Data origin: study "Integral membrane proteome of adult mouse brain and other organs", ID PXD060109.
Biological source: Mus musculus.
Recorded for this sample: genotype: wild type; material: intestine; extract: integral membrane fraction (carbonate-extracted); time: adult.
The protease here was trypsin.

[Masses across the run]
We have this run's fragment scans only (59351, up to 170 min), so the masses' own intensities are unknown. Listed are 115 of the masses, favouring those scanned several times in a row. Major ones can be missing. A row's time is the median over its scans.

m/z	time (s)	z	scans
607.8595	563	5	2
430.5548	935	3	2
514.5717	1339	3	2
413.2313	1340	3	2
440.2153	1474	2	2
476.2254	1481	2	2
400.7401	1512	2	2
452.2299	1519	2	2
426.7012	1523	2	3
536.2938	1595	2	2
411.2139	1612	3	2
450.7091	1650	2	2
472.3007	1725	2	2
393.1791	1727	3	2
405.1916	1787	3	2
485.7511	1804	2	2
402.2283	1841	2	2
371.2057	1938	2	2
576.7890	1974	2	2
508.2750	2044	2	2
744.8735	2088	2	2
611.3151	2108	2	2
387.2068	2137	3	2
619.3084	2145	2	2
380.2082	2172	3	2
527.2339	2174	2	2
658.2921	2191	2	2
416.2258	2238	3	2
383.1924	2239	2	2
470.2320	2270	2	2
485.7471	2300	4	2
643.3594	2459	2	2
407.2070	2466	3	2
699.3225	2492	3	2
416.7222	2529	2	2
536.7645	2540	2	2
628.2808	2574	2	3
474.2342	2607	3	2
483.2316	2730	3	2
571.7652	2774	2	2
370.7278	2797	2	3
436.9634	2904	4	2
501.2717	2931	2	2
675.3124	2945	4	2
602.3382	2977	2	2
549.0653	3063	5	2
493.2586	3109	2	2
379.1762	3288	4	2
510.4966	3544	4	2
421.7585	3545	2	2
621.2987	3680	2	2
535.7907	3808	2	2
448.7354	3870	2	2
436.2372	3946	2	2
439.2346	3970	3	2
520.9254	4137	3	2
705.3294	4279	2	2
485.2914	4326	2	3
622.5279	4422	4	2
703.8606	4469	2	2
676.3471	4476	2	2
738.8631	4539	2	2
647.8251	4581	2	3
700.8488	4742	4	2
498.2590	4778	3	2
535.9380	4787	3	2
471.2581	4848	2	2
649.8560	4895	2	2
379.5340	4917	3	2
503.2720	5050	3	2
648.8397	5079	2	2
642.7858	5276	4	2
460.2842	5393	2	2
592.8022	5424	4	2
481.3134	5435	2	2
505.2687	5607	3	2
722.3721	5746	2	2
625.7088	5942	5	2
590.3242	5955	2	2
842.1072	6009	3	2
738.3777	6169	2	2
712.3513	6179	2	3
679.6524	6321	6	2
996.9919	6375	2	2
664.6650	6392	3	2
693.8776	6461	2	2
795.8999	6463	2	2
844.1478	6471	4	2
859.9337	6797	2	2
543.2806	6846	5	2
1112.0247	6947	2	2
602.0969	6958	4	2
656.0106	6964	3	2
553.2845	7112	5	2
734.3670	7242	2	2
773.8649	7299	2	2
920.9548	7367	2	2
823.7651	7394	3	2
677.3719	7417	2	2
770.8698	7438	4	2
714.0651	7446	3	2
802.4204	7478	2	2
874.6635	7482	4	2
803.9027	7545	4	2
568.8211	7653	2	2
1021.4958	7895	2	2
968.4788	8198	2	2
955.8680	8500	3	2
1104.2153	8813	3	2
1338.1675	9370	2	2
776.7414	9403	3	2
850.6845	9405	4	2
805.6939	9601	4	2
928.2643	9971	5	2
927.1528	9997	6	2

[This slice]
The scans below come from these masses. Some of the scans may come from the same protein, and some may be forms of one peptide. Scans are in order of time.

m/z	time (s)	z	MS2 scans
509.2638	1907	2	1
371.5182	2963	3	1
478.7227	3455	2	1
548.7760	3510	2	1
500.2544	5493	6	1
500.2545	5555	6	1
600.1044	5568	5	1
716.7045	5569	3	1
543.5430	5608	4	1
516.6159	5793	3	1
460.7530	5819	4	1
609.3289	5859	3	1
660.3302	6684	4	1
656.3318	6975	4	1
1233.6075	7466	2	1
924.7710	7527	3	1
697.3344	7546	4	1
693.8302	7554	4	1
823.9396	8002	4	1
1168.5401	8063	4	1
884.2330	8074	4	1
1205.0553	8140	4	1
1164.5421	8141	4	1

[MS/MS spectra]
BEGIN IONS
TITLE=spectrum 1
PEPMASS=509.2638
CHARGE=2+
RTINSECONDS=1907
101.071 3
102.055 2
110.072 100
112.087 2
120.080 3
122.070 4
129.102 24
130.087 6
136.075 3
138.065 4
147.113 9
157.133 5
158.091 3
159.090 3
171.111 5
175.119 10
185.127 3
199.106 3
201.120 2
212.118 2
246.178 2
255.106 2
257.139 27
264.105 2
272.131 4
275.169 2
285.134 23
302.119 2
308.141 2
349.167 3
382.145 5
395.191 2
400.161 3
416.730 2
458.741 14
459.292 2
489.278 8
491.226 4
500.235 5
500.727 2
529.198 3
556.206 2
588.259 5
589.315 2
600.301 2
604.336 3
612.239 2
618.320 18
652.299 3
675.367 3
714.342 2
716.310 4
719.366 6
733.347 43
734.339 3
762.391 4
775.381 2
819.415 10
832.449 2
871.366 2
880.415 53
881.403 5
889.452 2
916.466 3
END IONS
Explained peaks:
mz,ion
147.113,y1
275.169,y2
459.292,y4
675.367,y6
762.391,y7
819.415,y8
916.466,y9
458.741,y9 2+
199.106,b2
129.102,y1-H2O
130.087,y1-NH3
171.111,a2
101.071,immonium Q
102.055,immonium E
Peptide matches:
- TPGSSELAQK, good, 90%
Protein: Arylacetamide deacetylase (Aadac, Q99PG0)

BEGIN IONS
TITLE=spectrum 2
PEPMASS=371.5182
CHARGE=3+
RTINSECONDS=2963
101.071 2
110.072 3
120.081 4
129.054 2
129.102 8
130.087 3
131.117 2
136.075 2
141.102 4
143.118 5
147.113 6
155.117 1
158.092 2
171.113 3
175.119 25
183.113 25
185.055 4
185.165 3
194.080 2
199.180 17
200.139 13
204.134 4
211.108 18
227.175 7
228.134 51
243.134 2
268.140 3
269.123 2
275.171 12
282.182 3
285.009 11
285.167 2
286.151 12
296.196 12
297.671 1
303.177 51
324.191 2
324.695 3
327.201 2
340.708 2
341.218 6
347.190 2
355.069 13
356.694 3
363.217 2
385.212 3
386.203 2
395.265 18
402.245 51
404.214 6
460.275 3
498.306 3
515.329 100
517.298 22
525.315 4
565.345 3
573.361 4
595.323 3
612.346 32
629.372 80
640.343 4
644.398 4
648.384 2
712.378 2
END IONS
Explained peaks:
mz,ion
175.119,y1
565.345,y4
712.378,y5
356.694,y5 2+
158.092,y1-NH3
648.384,y5-CH4SO
324.695,y5-CH4SO 2+
136.075,immonium Y
Peptide matches:
- DDGLM[Oxidation]YVKR, good, 90%
Protein: Arylacetamide deacetylase (Aadac, Q99PG0)

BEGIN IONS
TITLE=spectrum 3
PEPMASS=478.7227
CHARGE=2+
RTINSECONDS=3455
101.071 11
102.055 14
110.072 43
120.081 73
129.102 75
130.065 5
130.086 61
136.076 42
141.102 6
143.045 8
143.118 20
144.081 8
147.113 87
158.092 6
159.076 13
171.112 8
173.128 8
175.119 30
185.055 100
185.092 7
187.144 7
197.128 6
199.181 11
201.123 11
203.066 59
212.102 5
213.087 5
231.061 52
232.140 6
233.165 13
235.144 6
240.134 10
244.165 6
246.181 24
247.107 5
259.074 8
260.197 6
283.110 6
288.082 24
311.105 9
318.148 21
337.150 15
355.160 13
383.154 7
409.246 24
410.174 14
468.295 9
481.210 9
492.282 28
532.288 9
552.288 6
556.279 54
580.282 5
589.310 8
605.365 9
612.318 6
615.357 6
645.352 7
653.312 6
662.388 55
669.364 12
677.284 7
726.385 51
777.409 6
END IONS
Explained peaks:
mz,ion
147.113,y1
246.181,y2
409.246,y3
556.279,y4
669.364,y5
726.385,y6
231.061,b2
288.082,b3
129.102,y1-H2O
130.086,y1-NH3
492.282,y4-CH4SO
605.365,y5-CH4SO
662.388,y6-CH4SO
777.409,y7-CH4SO
383.154,b4-H2O
203.066,a2
318.148,internal-GLM[Oxidation]
410.174,internal-M[Oxidation]YV
481.210,internal-GLM[Oxidation]Y
136.076,immonium Y
Peptide matches:
- DDGLM[Oxidation]YVK, firm, 99%
Protein: Arylacetamide deacetylase (Aadac, Q99PG0)

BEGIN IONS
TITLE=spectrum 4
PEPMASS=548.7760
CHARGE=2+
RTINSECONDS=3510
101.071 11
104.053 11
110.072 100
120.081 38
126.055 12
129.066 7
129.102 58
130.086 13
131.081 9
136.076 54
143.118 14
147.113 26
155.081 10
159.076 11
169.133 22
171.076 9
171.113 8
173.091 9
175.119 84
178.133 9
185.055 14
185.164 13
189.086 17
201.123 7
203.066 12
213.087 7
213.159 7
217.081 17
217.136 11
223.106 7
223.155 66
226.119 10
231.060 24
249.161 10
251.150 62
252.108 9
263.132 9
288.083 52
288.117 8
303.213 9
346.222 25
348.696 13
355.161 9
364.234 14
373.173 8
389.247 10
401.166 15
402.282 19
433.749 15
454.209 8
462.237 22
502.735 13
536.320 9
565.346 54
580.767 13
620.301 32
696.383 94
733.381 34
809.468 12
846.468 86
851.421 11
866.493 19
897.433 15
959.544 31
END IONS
Compared with scan 2, the neutral mass is about 16.00 Da lighter. The peaks in common include that scan's y1 and y4. Shifted by that mass, divided by the ion's charge: scan 2's y5 to 696.383, y5 2+ to 348.696.
Explained peaks:
mz,ion
175.119,y1
303.213,y2
402.282,y3
565.346,y4
696.383,y5
348.696,y5 2+
809.468,y6
866.493,y7
433.749,y7 2+
231.060,b2
288.083,b3
401.166,b4
203.066,a2
373.173,a4
104.053,immonium M
136.076,immonium Y
Peptide matches:
- DDGLMYVKR, firm, 99%
Protein: Arylacetamide deacetylase (Aadac, Q99PG0)

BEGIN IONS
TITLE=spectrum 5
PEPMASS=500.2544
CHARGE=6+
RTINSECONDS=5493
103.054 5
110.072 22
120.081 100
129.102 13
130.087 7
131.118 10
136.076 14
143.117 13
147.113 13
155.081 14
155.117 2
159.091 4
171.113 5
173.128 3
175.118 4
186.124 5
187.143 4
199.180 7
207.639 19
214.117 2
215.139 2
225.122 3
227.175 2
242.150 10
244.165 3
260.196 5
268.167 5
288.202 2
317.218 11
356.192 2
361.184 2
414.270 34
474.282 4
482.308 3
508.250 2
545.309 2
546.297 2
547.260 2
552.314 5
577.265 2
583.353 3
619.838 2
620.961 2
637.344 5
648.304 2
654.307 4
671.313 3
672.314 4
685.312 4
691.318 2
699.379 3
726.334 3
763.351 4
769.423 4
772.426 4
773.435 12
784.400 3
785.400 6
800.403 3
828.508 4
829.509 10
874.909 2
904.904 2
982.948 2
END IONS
Explained peaks:
mz,ion
147.113,y1
260.196,y2
317.218,y3
414.270,y4
207.639,y4 2+
242.150,b2
356.192,b3
129.102,y1-H2O
130.087,y1-NH3
225.122,b2-NH3
785.400,b14-H2O 2+
143.117,internal-GL-CO
155.081,internal-PG
171.113,internal-GL
186.124,internal-NV-CO
214.117,internal-NV
268.167,internal-PGL
110.072,immonium H
120.081,immonium F
Peptide matches:
- LQNVGVHVTHHHVEDGFHGTFSFPGLK, tentative, 60%
- anything else, tentative, 40%
Protein: Arylacetamide deacetylase (Aadac, Q99PG0), if the peptide is right
Probable co-eluting peptide: LTLYFEGR [z=2] - y1 175.118, b2 215.139, y3 361.184, y4 508.250, y5 671.313, y6 784.400

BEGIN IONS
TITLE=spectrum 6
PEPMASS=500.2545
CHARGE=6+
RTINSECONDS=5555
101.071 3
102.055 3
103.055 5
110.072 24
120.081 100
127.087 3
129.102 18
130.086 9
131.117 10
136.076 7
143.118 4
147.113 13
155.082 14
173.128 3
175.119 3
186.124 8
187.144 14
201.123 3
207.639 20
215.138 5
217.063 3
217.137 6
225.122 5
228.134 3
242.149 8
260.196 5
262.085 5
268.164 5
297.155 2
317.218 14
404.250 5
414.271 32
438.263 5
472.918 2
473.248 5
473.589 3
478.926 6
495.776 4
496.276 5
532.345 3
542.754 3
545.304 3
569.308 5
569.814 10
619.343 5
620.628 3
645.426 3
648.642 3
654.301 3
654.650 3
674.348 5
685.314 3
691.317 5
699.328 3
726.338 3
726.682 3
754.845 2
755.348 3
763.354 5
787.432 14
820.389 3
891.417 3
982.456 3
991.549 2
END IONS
Explained peaks:
mz,ion
147.113,y1
260.196,y2
317.218,y3
414.271,y4
207.639,y4 2+
242.149,b2
129.102,y1-H2O
130.086,y1-NH3
225.122,b2-NH3
127.087,internal-PG-CO
155.082,internal-PG
173.128,internal-VT-CO
201.123,internal-VT
268.164,internal-PGL
101.071,immonium Q
102.055,immonium E
110.072,immonium H
120.081,immonium F
Peptide matches:
- LQNVGVHVTHHHVEDGFHGTFSFPGLK, tentative, 60%
- anything else, tentative, 40%
Protein: Arylacetamide deacetylase (Aadac, Q99PG0), if the peptide is right

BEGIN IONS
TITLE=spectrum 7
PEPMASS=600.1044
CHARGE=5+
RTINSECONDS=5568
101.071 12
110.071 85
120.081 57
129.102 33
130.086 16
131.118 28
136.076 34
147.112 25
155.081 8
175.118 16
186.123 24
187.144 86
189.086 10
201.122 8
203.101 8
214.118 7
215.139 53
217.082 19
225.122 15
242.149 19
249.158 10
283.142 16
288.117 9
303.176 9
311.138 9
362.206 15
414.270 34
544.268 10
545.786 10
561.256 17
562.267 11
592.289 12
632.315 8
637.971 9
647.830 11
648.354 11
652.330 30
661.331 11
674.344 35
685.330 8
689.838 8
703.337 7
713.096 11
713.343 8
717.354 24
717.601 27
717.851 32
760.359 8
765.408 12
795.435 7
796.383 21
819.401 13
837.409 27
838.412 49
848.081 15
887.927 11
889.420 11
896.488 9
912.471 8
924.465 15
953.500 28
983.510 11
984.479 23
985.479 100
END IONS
Explained peaks:
mz,ion
147.112,y1
414.270,y4
795.435,y7
896.488,y8
953.500,y9
545.786,y10 2+
647.830,y12 2+
819.401,y15 2+
887.927,y16 2+
592.289,y16 3+
637.971,y17 3+
848.081,y23 3+
242.149,b2
129.102,y1-H2O
130.086,y1-NH3
225.122,b2-NH3
101.071,immonium Q
110.071,immonium H
120.081,immonium F
Peptide matches:
- LQNVGVHVTHHHVEDGFHGTFSFPGLK, firm, 99%
Protein: Arylacetamide deacetylase (Aadac, Q99PG0)
Probable co-eluting peptide: TLFYLEEQR [z=2] - y1 175.118, b2 215.139, y2 303.176, b3 362.206, y5 674.344, y6 837.409, y7 984.479

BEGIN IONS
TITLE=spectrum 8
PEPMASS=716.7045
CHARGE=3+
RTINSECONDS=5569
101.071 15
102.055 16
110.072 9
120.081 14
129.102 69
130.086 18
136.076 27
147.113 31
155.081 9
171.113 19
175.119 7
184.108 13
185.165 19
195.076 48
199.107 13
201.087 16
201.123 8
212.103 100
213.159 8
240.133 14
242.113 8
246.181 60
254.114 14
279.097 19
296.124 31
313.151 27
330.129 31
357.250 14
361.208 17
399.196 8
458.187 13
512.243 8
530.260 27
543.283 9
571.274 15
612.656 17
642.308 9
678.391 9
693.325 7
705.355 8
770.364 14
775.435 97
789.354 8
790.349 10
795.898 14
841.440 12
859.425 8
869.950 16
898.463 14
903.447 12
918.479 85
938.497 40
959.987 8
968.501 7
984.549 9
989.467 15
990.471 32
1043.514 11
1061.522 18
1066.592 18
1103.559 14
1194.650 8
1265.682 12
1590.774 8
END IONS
Explained peaks:
mz,ion
147.113,y1
246.181,y2
361.208,y3
775.435,y7
938.497,y8
1066.592,y9
1194.650,y10
1265.682,y11
841.440,y15 2+
869.950,y16 2+
918.479,y17 2+
612.656,y17 3+
212.103,b2
313.151,b3
129.102,y1-H2O
130.086,y1-NH3
195.076,b2-NH3
296.124,b3-NH3
184.108,a2
155.081,internal-PG
171.113,internal-PT-CO
199.107,internal-PT
242.113,internal-PGS
458.187,internal-PGSSE
530.260,internal-PGFID
571.274,internal-PGSSEL
101.071,immonium Q
102.055,immonium E
120.081,immonium F
136.076,immonium Y
Peptide matches:
- NPTPGSSELAQKYPGFIDVK, firm, 99%
Protein: Arylacetamide deacetylase (Aadac, Q99PG0)

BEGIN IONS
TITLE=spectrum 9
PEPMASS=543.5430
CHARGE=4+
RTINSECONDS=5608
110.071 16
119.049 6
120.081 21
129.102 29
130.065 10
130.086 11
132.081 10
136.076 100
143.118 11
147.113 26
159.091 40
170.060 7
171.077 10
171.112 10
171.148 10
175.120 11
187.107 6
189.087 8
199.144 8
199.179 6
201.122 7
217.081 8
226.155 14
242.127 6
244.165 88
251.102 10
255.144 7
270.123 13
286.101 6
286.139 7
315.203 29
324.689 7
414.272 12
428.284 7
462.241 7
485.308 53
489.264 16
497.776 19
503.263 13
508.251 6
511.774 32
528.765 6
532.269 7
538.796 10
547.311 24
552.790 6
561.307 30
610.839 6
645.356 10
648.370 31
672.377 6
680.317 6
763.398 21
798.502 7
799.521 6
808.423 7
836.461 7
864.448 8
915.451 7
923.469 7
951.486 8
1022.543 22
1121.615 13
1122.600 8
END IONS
Explained peaks:
mz,ion
147.113,y1
244.165,y2
315.203,y3
428.284,y4
485.308,y5
648.370,y6
324.689,y6 2+
763.398,y7
864.448,y8
951.486,y9
923.469,b8
462.241,b8 2+
1022.543,b9
511.774,b9 2+
1121.615,b10
561.307,b10 2+
610.839,b11 2+
129.102,y1-H2O
130.086,y1-NH3
226.155,y2-H2O
270.123,b2-H2O
503.263,b9-NH3 2+
552.790,b10-NH3 2+
645.356,b12-H2O 2+
143.118,internal-AV-CO
171.077,internal-ST-H2O
171.112,internal-AV
171.148,internal-VV-CO
187.107,internal-VS
189.087,internal-ST
199.144,internal-VV
217.081,internal-TD
286.139,internal-DAV
110.071,immonium H
136.076,immonium Y
159.091,immonium W
Peptide matches:
- WTAHKLDAVVVSTDYGLAPK, firm, 99%
Protein: Arylacetamide deacetylase (Aadac, Q99PG0)

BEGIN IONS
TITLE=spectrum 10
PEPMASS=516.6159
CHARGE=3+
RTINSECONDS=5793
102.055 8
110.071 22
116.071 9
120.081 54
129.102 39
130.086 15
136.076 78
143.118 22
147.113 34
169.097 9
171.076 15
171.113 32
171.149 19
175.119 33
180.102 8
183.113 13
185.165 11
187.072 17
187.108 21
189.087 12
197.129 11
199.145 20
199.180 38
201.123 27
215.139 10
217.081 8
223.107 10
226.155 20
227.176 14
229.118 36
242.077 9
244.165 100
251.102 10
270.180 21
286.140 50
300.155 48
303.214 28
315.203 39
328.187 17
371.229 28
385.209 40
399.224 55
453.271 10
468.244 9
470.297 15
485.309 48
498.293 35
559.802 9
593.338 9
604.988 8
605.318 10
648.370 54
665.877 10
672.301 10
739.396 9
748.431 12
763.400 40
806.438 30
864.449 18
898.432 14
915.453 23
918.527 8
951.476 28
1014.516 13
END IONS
Relative to scan 9, this peptide measures about 623.32 Da lighter. Recurring here: that scan's y1, y2, y3, y5, y6, y7, y8 and y9. Moved by the same mass: scan 9's b8 to 300.155 (b3 here), b9 to 399.224 (b4 here), b10 to 498.293 (b5 here).
Explained peaks:
mz,ion
147.113,y1
244.165,y2
315.203,y3
485.309,y5
648.370,y6
763.400,y7
864.449,y8
951.476,y9
229.118,b2
300.155,b3
399.224,b4
498.293,b5
129.102,y1-H2O
130.086,y1-NH3
226.155,y2-H2O
201.123,a2
371.229,a4
470.297,a5
143.118,internal-AV-CO
169.097,internal-AP
171.076,internal-ST-H2O
171.113,internal-AV
171.149,internal-VV-CO
187.072,internal-DA
187.108,internal-VS
189.087,internal-ST
199.145,internal-VV
217.081,internal-TD
270.180,internal-AVV
286.140,internal-DAV
385.209,internal-DAVV
136.076,immonium Y
Peptide matches:
- LDAVVVSTDYGLAPK, firm, 99%
Protein: Arylacetamide deacetylase (Aadac, Q99PG0)

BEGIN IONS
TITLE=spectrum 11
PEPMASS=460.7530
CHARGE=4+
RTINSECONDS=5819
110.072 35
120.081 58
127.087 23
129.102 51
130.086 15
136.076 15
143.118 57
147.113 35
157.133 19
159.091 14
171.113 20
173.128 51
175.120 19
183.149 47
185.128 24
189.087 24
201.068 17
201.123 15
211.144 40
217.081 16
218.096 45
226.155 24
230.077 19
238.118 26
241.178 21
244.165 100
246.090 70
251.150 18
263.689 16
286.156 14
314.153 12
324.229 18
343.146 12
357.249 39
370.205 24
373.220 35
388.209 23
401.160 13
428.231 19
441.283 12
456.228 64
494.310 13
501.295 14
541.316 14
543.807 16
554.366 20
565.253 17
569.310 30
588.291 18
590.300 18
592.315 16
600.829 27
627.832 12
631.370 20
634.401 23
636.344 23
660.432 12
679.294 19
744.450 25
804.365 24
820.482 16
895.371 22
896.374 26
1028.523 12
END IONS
Explained peaks:
mz,ion
147.113,y1
244.165,y2
357.249,y3
494.310,y4
631.370,y5
744.450,y6
543.807,y9 2+
600.829,y10 2+
636.344,y11 2+
246.090,b2
343.146,b3
456.228,b4
569.310,b5
129.102,y1-H2O
130.086,y1-NH3
226.155,y2-H2O
592.315,y10-NH3 2+
627.832,y11-NH3 2+
218.096,a2
428.231,a4
541.316,a5
324.229,internal-PLL
388.209,internal-LHH
501.295,internal-ILHH
110.072,immonium H
Peptide matches:
- AC[Propionamide]PLLANDNILHHLPK, fair, 75%
- anything else, speculative, 25%
Protein: Arylacetamide deacetylase (Aadac, Q99PG0), if the peptide is right

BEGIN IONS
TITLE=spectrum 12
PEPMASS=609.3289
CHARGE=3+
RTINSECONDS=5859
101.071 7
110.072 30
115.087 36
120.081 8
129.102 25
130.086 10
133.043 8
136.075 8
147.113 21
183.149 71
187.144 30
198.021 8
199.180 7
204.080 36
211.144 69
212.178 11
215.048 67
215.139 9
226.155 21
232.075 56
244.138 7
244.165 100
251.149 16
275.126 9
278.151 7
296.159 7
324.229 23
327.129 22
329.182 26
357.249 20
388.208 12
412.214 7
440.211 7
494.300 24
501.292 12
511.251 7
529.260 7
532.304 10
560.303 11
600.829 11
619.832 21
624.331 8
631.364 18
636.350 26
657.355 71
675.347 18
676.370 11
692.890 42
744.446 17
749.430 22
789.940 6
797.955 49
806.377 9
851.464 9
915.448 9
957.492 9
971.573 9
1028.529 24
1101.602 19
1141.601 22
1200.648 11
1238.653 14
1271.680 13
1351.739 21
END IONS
Explained peaks:
mz,ion
147.113,y1
244.165,y2
357.249,y3
494.300,y4
631.364,y5
744.446,y6
971.573,y8
1200.648,y10
600.829,y10 2+
1271.680,y11
636.350,y11 2+
692.890,y12 2+
749.430,y13 2+
797.955,y14 2+
532.304,y14 3+
232.075,b2
129.102,y1-H2O
130.086,y1-NH3
226.155,y2-H2O
204.080,a2
324.229,internal-PLL
388.208,internal-LHH
501.292,internal-ILHH
624.331,internal-PLLAND
110.072,immonium H
133.043,immonium C(cam)
Peptide matches:
- AC[Carbamidomethyl]PLLANDNILHHLPK, firm, 99%
Protein: Arylacetamide deacetylase (Aadac, Q99PG0)

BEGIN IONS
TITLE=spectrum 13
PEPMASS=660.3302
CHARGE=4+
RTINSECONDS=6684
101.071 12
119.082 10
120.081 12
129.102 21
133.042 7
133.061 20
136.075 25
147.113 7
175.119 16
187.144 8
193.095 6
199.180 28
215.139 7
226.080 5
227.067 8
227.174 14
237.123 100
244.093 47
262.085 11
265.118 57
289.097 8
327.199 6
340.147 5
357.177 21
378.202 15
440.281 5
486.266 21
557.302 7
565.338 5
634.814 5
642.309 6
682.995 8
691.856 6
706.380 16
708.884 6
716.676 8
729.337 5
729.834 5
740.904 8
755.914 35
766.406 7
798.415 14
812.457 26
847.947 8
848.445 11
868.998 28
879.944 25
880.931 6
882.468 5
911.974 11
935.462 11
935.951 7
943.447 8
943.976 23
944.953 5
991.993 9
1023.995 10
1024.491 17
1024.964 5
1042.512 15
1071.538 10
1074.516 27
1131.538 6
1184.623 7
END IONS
Explained peaks:
mz,ion
175.119,y1
565.338,y4
740.904,y12 2+
798.415,y13 2+
879.944,y14 2+
943.976,y15 2+
1023.995,y16 2+
682.995,y16 3+
1074.516,y17 2+
716.676,y17 3+
265.118,b2
378.202,b3
847.947,y14-CH4SO 2+
911.974,y15-CH4SO 2+
935.462,y15-NH3 2+
991.993,y16-CH4SO 2+
1042.512,y17-CH4SO 2+
237.123,a2
101.071,immonium Q
133.042,immonium C(cam)
136.075,immonium Y
848.445,y14-CH4SO 2+ M+1
1024.491,y16 2+ M+1
Peptide matches:
- TYIITC[Carbamidomethyl]QYDVLRDDGLM[Oxidation]YVKR, firm, 99%
Protein: Arylacetamide deacetylase (Aadac, Q99PG0)
Probable co-eluting peptide: DQLIVNLLKEEQAPQNK [z=3] - y1 147.113, b2 244.093, b3 357.177, y4 486.266, y5 557.302, y8 943.447, y9 1071.538, y10 1184.623

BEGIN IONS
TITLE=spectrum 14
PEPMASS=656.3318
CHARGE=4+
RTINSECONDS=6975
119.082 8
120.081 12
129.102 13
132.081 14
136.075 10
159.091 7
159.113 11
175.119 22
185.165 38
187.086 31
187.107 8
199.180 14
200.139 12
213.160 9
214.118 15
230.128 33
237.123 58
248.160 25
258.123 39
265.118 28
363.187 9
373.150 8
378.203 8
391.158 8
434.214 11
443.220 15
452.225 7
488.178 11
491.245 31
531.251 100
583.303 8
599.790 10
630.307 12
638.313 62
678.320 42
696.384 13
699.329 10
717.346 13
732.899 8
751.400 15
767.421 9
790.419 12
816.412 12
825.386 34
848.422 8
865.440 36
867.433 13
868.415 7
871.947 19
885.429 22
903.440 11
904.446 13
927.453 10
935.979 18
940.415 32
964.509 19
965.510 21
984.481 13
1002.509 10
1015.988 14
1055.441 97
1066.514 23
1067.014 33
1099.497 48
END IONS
Against scan 13, the neutral mass is about 15.99 Da lighter. Recurring here: that scan's b2, b3 and y1. Shifted by that mass, divided by the ion's charge: that scan's y12 2+ to 732.899, y13 2+ to 790.419, y14 2+ to 871.947, y15 2+ to 935.979, y16 2+ to 1015.988.
Explained peaks:
mz,ion
175.119,y1
696.384,y5
732.899,y12 2+
790.419,y13 2+
871.947,y14 2+
935.979,y15 2+
1015.988,y16 2+
1066.514,y17 2+
265.118,b2
378.203,b3
927.453,y15-NH3 2+
237.123,a2
136.075,immonium Y
1067.014,y17 2+ M+1
Peptide matches:
- TYIITC[Carbamidomethyl]QYDVLRDDGLMYVKR, firm, 99%
Protein: Arylacetamide deacetylase (Aadac, Q99PG0)
Probable co-eluting peptide: DATKDVSVSVVNIFGADTK [z=3] - y2 248.160, y3 363.187, y5 491.245, b6 630.307, y6 638.313, y7 751.400, b8 816.412, y8 865.440, b9 903.440, y9 964.509, b10 1002.509

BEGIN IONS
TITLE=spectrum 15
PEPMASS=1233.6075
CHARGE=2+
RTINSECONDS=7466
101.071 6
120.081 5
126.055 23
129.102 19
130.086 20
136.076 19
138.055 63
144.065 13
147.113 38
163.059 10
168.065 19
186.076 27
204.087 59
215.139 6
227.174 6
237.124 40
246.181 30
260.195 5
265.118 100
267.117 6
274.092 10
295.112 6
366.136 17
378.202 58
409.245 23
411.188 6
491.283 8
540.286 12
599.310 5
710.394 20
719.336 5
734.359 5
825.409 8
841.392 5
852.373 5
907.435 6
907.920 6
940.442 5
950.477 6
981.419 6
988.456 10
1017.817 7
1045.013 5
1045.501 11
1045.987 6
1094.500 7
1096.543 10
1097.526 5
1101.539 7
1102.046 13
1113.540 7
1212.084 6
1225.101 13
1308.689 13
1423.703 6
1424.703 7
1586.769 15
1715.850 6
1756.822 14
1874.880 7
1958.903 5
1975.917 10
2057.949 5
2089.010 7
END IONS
Relative to scan 14, this peptide measures about 156.10 Da lighter. Shared peaks include scan 14's b2 and b3. Shifted by that mass, divided by the ion's charge: scan 14's y5 to 540.286 (y4 here), y17 2+ to 988.456 (y16 2+ here).
Explained peaks:
mz,ion
147.113,y1
246.181,y2
409.245,y3
540.286,y4
710.394,y6
825.409,y7
940.442,y8
1096.543,y9
1308.689,y11
1423.703,y12
1586.769,y13
1874.880,y15
1975.917,y16
988.456,y16 2+
2089.010,y17
1045.013,y17 2+
1101.539,y18 2+
265.118,b2
378.202,b3
491.283,b4
1756.822,b14
907.435,b15 2+
2057.949,b17
129.102,y1-H2O
130.086,y1-NH3
1958.903,y16-NH3
734.359,b6-H2O
237.124,a2
1225.101,parent-NH3 2+
215.139,internal-IT
227.174,internal-II
267.117,internal-MY-CO
295.112,internal-MY
101.071,immonium Q
136.076,immonium Y
1102.046,y18 2+ M+1
1424.703,y12 M+1
Peptide matches:
- TYIITC[Carbamidomethyl]QYDVLRDDGLMYVK, firm, 99%
Protein: Arylacetamide deacetylase (Aadac, Q99PG0)

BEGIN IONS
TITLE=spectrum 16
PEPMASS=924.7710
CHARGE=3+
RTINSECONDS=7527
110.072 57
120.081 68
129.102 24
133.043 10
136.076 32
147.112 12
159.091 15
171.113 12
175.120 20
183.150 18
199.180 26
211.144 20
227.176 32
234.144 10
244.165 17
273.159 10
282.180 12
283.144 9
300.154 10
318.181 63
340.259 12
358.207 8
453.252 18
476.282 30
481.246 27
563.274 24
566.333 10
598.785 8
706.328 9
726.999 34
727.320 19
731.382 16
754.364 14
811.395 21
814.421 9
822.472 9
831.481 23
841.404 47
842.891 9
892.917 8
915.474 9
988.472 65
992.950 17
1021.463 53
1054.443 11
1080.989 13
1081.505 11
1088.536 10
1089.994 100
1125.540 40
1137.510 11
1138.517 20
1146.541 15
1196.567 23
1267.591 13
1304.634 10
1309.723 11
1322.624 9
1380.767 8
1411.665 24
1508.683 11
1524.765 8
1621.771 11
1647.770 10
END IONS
Explained peaks:
mz,ion
175.120,y1
476.282,y4
754.364,y6
841.404,y7
988.472,y8
1125.540,y9
563.274,y9 2+
1196.567,y10
598.785,y10 2+
1267.591,y11
1411.665,y13
706.328,y13 2+
1524.765,y14
842.891,y15 2+
992.950,y18 2+
1021.463,y19 2+
1089.994,y20 2+
1146.541,y21 2+
171.113,b2
318.181,b3
481.246,b4
731.382,b6
1088.536,b10
1647.770,b16
892.917,b17 2+
358.207,y3-NH3
1080.989,y20-H2O 2+
1137.510,y21-H2O 2+
453.252,a4
110.072,immonium H
120.081,immonium F
133.043,immonium C(cam)
136.076,immonium Y
159.091,immonium W
Peptide matches:
- GLFYIHGGGWC[Carbamidomethyl]LGSAAHFSYDTLSR, firm, 99%
Protein: Arylacetamide deacetylase (Aadac, Q99PG0)

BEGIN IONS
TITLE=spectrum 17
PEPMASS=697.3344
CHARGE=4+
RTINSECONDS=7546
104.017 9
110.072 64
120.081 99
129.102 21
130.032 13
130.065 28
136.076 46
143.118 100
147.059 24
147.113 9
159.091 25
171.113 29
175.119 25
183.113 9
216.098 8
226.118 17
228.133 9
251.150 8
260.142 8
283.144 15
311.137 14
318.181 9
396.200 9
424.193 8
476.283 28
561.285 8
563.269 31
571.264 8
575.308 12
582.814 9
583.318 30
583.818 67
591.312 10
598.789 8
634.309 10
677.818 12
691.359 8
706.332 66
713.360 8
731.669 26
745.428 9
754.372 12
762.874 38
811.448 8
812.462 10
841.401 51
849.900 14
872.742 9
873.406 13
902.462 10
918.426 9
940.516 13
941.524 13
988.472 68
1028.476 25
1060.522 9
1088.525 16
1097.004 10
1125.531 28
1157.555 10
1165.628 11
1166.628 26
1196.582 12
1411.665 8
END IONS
Relative to scan 16, the neutral mass is about 14.02 Da heavier. The peaks in common include that scan's y7, y8, y9, y9 2+, y10, y10 2+, y13 and y13 2+. Shifted by that mass, divided by the ion's charge: scan 16's y15 2+ to 849.900, y19 2+ to 1028.476, y20 2+ to 1097.004.
Explained peaks:
mz,ion
175.119,y1
476.283,y4
591.312,y5
754.372,y6
841.401,y7
988.472,y8
1125.531,y9
563.269,y9 2+
1196.582,y10
598.789,y10 2+
634.309,y11 2+
677.818,y12 2+
1411.665,y13
706.332,y13 2+
762.874,y14 2+
849.900,y15 2+
1028.476,y19 2+
1097.004,y20 2+
731.669,y20 3+
872.742,y23 3+
171.113,b2
318.181,b3
902.462,b9
1088.525,b10
143.118,a2
216.098,internal-GSA
251.150,internal-IH
283.144,internal-FY-CO
311.137,internal-FY
561.285,internal-FYIH
110.072,immonium H
120.081,immonium F
136.076,immonium Y
159.091,immonium W
Peptide matches:
- GLFYIHGGGWC[Propionamide]LGSAAHFSYDTLSR, good, 90%
Protein: Arylacetamide deacetylase (Aadac, Q99PG0)

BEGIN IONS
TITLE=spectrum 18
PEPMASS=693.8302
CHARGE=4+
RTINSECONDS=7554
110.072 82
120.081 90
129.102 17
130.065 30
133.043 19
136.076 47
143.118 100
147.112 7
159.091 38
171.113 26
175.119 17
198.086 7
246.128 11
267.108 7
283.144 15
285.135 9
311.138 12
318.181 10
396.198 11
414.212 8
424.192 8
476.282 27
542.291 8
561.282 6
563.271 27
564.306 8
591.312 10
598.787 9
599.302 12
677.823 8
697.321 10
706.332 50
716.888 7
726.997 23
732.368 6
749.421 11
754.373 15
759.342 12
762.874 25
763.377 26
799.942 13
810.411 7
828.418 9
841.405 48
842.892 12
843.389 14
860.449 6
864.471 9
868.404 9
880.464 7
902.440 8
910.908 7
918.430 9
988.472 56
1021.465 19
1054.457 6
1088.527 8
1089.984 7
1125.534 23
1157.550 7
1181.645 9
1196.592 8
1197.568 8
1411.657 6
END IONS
Same neutral mass as scan 16, in a different charge state and at about the same time. The peaks in common include that scan's y9, y9 2+, y10 2+, y13, y13 2+, y15 2+, y19 2+ and y20 2+.
Explained peaks:
mz,ion
175.119,y1
476.282,y4
591.312,y5
754.373,y6
841.405,y7
988.472,y8
1125.534,y9
563.271,y9 2+
598.787,y10 2+
677.823,y12 2+
1411.657,y13
706.332,y13 2+
762.874,y14 2+
842.892,y15 2+
1021.465,y19 2+
1089.984,y20 2+
726.997,y20 3+
171.113,b2
318.181,b3
1088.527,b10
697.321,y13-H2O 2+
414.212,b8-H2O 2+
143.118,a2
283.144,internal-FY-CO
285.135,internal-HF
311.138,internal-FY
561.282,internal-FYIH
110.072,immonium H
120.081,immonium F
133.043,immonium C(cam)
136.076,immonium Y
159.091,immonium W
763.377,y14 2+ M+1
843.389,y15 2+ M+1
Peptide matches:
- GLFYIHGGGWC[Carbamidomethyl]LGSAAHFSYDTLSR, firm, 99%
Protein: Arylacetamide deacetylase (Aadac, Q99PG0)

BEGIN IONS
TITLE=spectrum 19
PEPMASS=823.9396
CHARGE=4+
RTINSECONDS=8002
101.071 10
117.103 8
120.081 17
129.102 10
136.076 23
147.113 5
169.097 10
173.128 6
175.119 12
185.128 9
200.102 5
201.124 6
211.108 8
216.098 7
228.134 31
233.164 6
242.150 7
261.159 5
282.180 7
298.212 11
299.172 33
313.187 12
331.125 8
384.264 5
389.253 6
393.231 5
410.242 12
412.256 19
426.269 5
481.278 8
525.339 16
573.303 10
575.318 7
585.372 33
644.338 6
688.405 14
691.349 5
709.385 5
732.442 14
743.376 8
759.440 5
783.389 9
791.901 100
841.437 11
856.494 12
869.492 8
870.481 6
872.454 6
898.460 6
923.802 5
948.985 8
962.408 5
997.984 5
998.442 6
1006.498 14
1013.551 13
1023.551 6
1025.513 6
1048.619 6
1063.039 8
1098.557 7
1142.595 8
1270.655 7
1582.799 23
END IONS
Explained peaks:
mz,ion
175.119,y1
389.253,y3
585.372,y5
732.442,y6
869.492,y7
1013.551,y9
1142.595,y10
1270.655,y11
743.376,y13 2+
1582.799,y14
791.901,y14 2+
841.437,y15 2+
898.460,y16 2+
948.985,y17 2+
1006.498,y18 2+
1063.039,y19 2+
1098.557,y20 2+
228.134,b2
299.172,b3
412.256,b4
525.339,b5
688.405,b6
856.494,b8
691.349,y12-NH3 2+
783.389,y14-NH3 2+
997.984,y18-NH3 2+
211.108,b2-NH3
384.264,a4
169.097,internal-PA
185.128,internal-AL
200.102,internal-QA
216.098,internal-TN
242.150,internal-LQ
282.180,internal-PAL
298.212,internal-ALI
313.187,internal-QAL
331.125,internal-DTN
410.242,internal-PALQ
426.269,internal-QALI
481.278,internal-PALQA
101.071,immonium Q
120.081,immonium F
136.076,immonium Y
Peptide matches:
- VQALIYPALQALDTNVPSQQEGSHFPVLTR, firm, 99%
Protein: Arylacetamide deacetylase (Aadac, Q99PG0)

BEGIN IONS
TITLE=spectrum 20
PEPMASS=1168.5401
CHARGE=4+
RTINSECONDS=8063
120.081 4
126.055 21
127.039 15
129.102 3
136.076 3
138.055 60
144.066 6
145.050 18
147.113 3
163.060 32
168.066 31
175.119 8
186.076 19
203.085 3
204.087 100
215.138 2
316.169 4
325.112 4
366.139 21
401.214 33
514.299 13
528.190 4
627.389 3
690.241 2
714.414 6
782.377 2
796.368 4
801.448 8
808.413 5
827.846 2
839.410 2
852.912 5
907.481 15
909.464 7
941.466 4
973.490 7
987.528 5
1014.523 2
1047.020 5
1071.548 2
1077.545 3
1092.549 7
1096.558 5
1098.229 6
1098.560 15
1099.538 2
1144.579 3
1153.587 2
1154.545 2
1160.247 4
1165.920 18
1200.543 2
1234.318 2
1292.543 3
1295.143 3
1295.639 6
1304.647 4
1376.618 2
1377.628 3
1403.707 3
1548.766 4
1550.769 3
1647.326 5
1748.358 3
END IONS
Explained peaks:
mz,ion
175.119,y1
401.214,y3
514.299,y4
627.389,y5
714.414,y6
801.448,y7
987.528,y8
1071.548,y18 2+
203.085,b2
316.169,b3
808.413,b7
907.481,b8
796.368,b14 2+
852.912,b15 2+
909.464,b16 2+
973.490,b17 2+
1047.020,b18 2+
1096.558,b19 2+
1153.587,b20 2+
1144.579,b20-H2O 2+
1550.769,b27-H2O 2+
138.055,HexNAc fragment
144.066,HexNAc fragment
168.066,HexNAc-2H2O
186.076,HexNAc-H2O
204.087,HexNAc
366.139,HexHexNAc
528.190,Hex2HexNAc
1098.229,Y0 3+
1165.920,Y1 3+
1748.358,Y1 2+
120.081,immonium F
1098.560,Y0 3+ M+1
Peptide matches:
- AMLLNQHVPM[Oxidation]ESSHLLQFVN[Glycan:HexNAc2Hex6]WSSLLPER, good, 90%
Protein: Arylacetamide deacetylase (Aadac, Q99PG0)

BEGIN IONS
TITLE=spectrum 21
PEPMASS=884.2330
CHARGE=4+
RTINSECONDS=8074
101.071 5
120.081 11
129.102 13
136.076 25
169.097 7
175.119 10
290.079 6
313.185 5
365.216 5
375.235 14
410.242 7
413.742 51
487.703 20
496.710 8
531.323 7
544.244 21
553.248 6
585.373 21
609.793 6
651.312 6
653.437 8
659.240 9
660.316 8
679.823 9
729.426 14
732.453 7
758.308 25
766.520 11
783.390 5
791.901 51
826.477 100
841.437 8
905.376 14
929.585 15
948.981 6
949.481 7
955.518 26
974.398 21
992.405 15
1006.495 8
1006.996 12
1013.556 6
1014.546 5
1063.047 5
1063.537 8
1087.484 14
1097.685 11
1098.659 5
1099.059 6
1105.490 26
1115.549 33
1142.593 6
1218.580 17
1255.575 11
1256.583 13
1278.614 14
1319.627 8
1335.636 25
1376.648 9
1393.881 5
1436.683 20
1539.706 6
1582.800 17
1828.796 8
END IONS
Compared with scan 19, the neutral mass is about 241.17 Da heavier. Shared peaks include that scan's y9, y10, y14, y14 2+, y15 2+, y17 2+, y18 2+ and y19 2+. Shifted by that mass: that scan's b4 to 653.437 (b6 here), b5 to 766.520 (b7 here), b6 to 929.585 (b8 here), b8 to 1097.685 (b10 here).
Explained peaks:
mz,ion
175.119,y1
585.373,y5
732.453,y6
1013.556,y9
1142.593,y10
1582.800,y14
791.901,y14 2+
841.437,y15 2+
948.981,y17 2+
1006.495,y18 2+
1063.047,y19 2+
653.437,b6
766.520,b7
929.585,b8
1097.685,b10
783.390,y14-NH3 2+
313.185,internal-QAL
410.242,internal-PALQ
101.071,immonium Q
120.081,immonium F
136.076,immonium Y
949.481,y17 2+ M+1
1006.996,y18 2+ M+1
Peptide matches:
- LKVQALIYPALQALDTNVPSQQEGSHFPVLTR, good, 90%
Protein: Arylacetamide deacetylase (Aadac, Q99PG0)

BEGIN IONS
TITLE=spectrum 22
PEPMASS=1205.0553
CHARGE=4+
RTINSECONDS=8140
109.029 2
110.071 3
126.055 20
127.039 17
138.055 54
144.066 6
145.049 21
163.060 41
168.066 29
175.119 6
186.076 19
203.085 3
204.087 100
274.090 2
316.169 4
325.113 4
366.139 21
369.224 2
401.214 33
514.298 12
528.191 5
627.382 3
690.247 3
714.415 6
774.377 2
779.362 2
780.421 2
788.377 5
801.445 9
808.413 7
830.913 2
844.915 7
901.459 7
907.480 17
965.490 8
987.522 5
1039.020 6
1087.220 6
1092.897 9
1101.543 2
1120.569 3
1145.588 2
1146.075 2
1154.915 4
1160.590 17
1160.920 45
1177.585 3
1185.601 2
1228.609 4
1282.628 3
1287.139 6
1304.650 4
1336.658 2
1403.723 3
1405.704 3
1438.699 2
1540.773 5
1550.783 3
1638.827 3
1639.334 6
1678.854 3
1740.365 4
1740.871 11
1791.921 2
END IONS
Explained peaks:
mz,ion
175.119,y1
401.214,y3
514.298,y4
627.382,y5
714.415,y6
801.445,y7
987.522,y8
1185.601,y20 2+
203.085,b2
316.169,b3
808.413,b7
907.480,b8
788.377,b14 2+
844.915,b15 2+
901.459,b16 2+
965.490,b17 2+
1039.020,b18 2+
779.362,b14-H2O 2+
780.421,a7
138.055,HexNAc fragment
144.066,HexNAc fragment
168.066,HexNAc-2H2O
186.076,HexNAc-H2O
204.087,HexNAc
366.139,HexHexNAc
528.191,Hex2HexNAc
1092.897,Y0 3+
1160.590,Y1 3+
1638.827,Y0 2+
1740.365,Y1 2+
110.071,immonium H
1160.920,Y1 3+ M+1
1639.334,Y0 2+ M+1
1740.871,Y1 2+ M+1
Peptide matches:
- AMLLNQHVPMESSHLLQFVN[Glycan:HexNAc2Hex7]WSSLLPER, good, 90%
Protein: Arylacetamide deacetylase (Aadac, Q99PG0)

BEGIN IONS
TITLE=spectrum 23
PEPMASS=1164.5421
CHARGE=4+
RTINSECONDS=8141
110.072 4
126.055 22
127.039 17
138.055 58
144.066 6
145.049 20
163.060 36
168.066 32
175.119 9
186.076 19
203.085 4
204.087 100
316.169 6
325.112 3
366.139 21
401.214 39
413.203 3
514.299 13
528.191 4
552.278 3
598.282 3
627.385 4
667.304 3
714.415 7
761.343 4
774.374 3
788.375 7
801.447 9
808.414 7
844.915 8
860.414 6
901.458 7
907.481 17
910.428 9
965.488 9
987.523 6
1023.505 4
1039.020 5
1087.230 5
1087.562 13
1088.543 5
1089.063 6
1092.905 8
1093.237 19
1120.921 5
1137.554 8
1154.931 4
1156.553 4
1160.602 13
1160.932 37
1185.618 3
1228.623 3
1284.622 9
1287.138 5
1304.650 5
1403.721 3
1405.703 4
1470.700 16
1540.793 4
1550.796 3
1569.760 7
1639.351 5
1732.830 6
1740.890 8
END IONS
Explained peaks: none
Peptide matches: none found

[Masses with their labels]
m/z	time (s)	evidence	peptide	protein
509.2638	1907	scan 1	TPGSSELAQK	Aadac
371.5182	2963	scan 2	DDGLM[Oxidation]YVKR	Aadac
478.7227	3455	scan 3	DDGLM[Oxidation]YVK	Aadac
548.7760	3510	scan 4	DDGLMYVKR	Aadac
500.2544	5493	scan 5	LQNVGVHVTHHHVEDGFHGTFSFPGLK (uncertain)	Aadac, if the peptide is right
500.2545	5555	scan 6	LQNVGVHVTHHHVEDGFHGTFSFPGLK (uncertain)	Aadac, if the peptide is right
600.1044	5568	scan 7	LQNVGVHVTHHHVEDGFHGTFSFPGLK	Aadac
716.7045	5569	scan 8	NPTPGSSELAQKYPGFIDVK	Aadac
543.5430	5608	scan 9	WTAHKLDAVVVSTDYGLAPK	Aadac
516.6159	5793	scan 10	LDAVVVSTDYGLAPK	Aadac
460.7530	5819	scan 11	AC[Propionamide]PLLANDNILHHLPK (uncertain)	Aadac, if the peptide is right
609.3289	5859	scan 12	AC[Carbamidomethyl]PLLANDNILHHLPK	Aadac
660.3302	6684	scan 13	TYIITC[Carbamidomethyl]QYDVLRDDGLM[Oxidation]YVKR	Aadac
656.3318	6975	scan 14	TYIITC[Carbamidomethyl]QYDVLRDDGLMYVKR	Aadac
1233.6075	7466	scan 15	TYIITC[Carbamidomethyl]QYDVLRDDGLMYVK	Aadac
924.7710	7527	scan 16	GLFYIHGGGWC[Carbamidomethyl]LGSAAHFSYDTLSR	Aadac
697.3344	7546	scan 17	GLFYIHGGGWC[Propionamide]LGSAAHFSYDTLSR	Aadac
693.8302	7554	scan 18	GLFYIHGGGWC[Carbamidomethyl]LGSAAHFSYDTLSR	Aadac
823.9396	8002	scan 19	VQALIYPALQALDTNVPSQQEGSHFPVLTR	Aadac
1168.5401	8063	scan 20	AMLLNQHVPM[Oxidation]ESSHLLQFVN[Glycan:HexNAc2Hex6]WSSLLPER	Aadac
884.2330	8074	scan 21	LKVQALIYPALQALDTNVPSQQEGSHFPVLTR	Aadac
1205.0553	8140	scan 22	AMLLNQHVPMESSHLLQFVN[Glycan:HexNAc2Hex7]WSSLLPER	Aadac
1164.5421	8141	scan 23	unknown	-

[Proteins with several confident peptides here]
- Scans 1, 2, 3, 4, 7, 8, 9, 10, 12, 13, 14, 15, 16, 17, 18, 19, 20, 21 and 22: 14 peptides of Arylacetamide deacetylase (Aadac, Q99PG0). These scans cover residues 105-149, 211-242, 262-289 and 298-381 of its 398 residues. Scans 5, 6 and 11 may belong here too.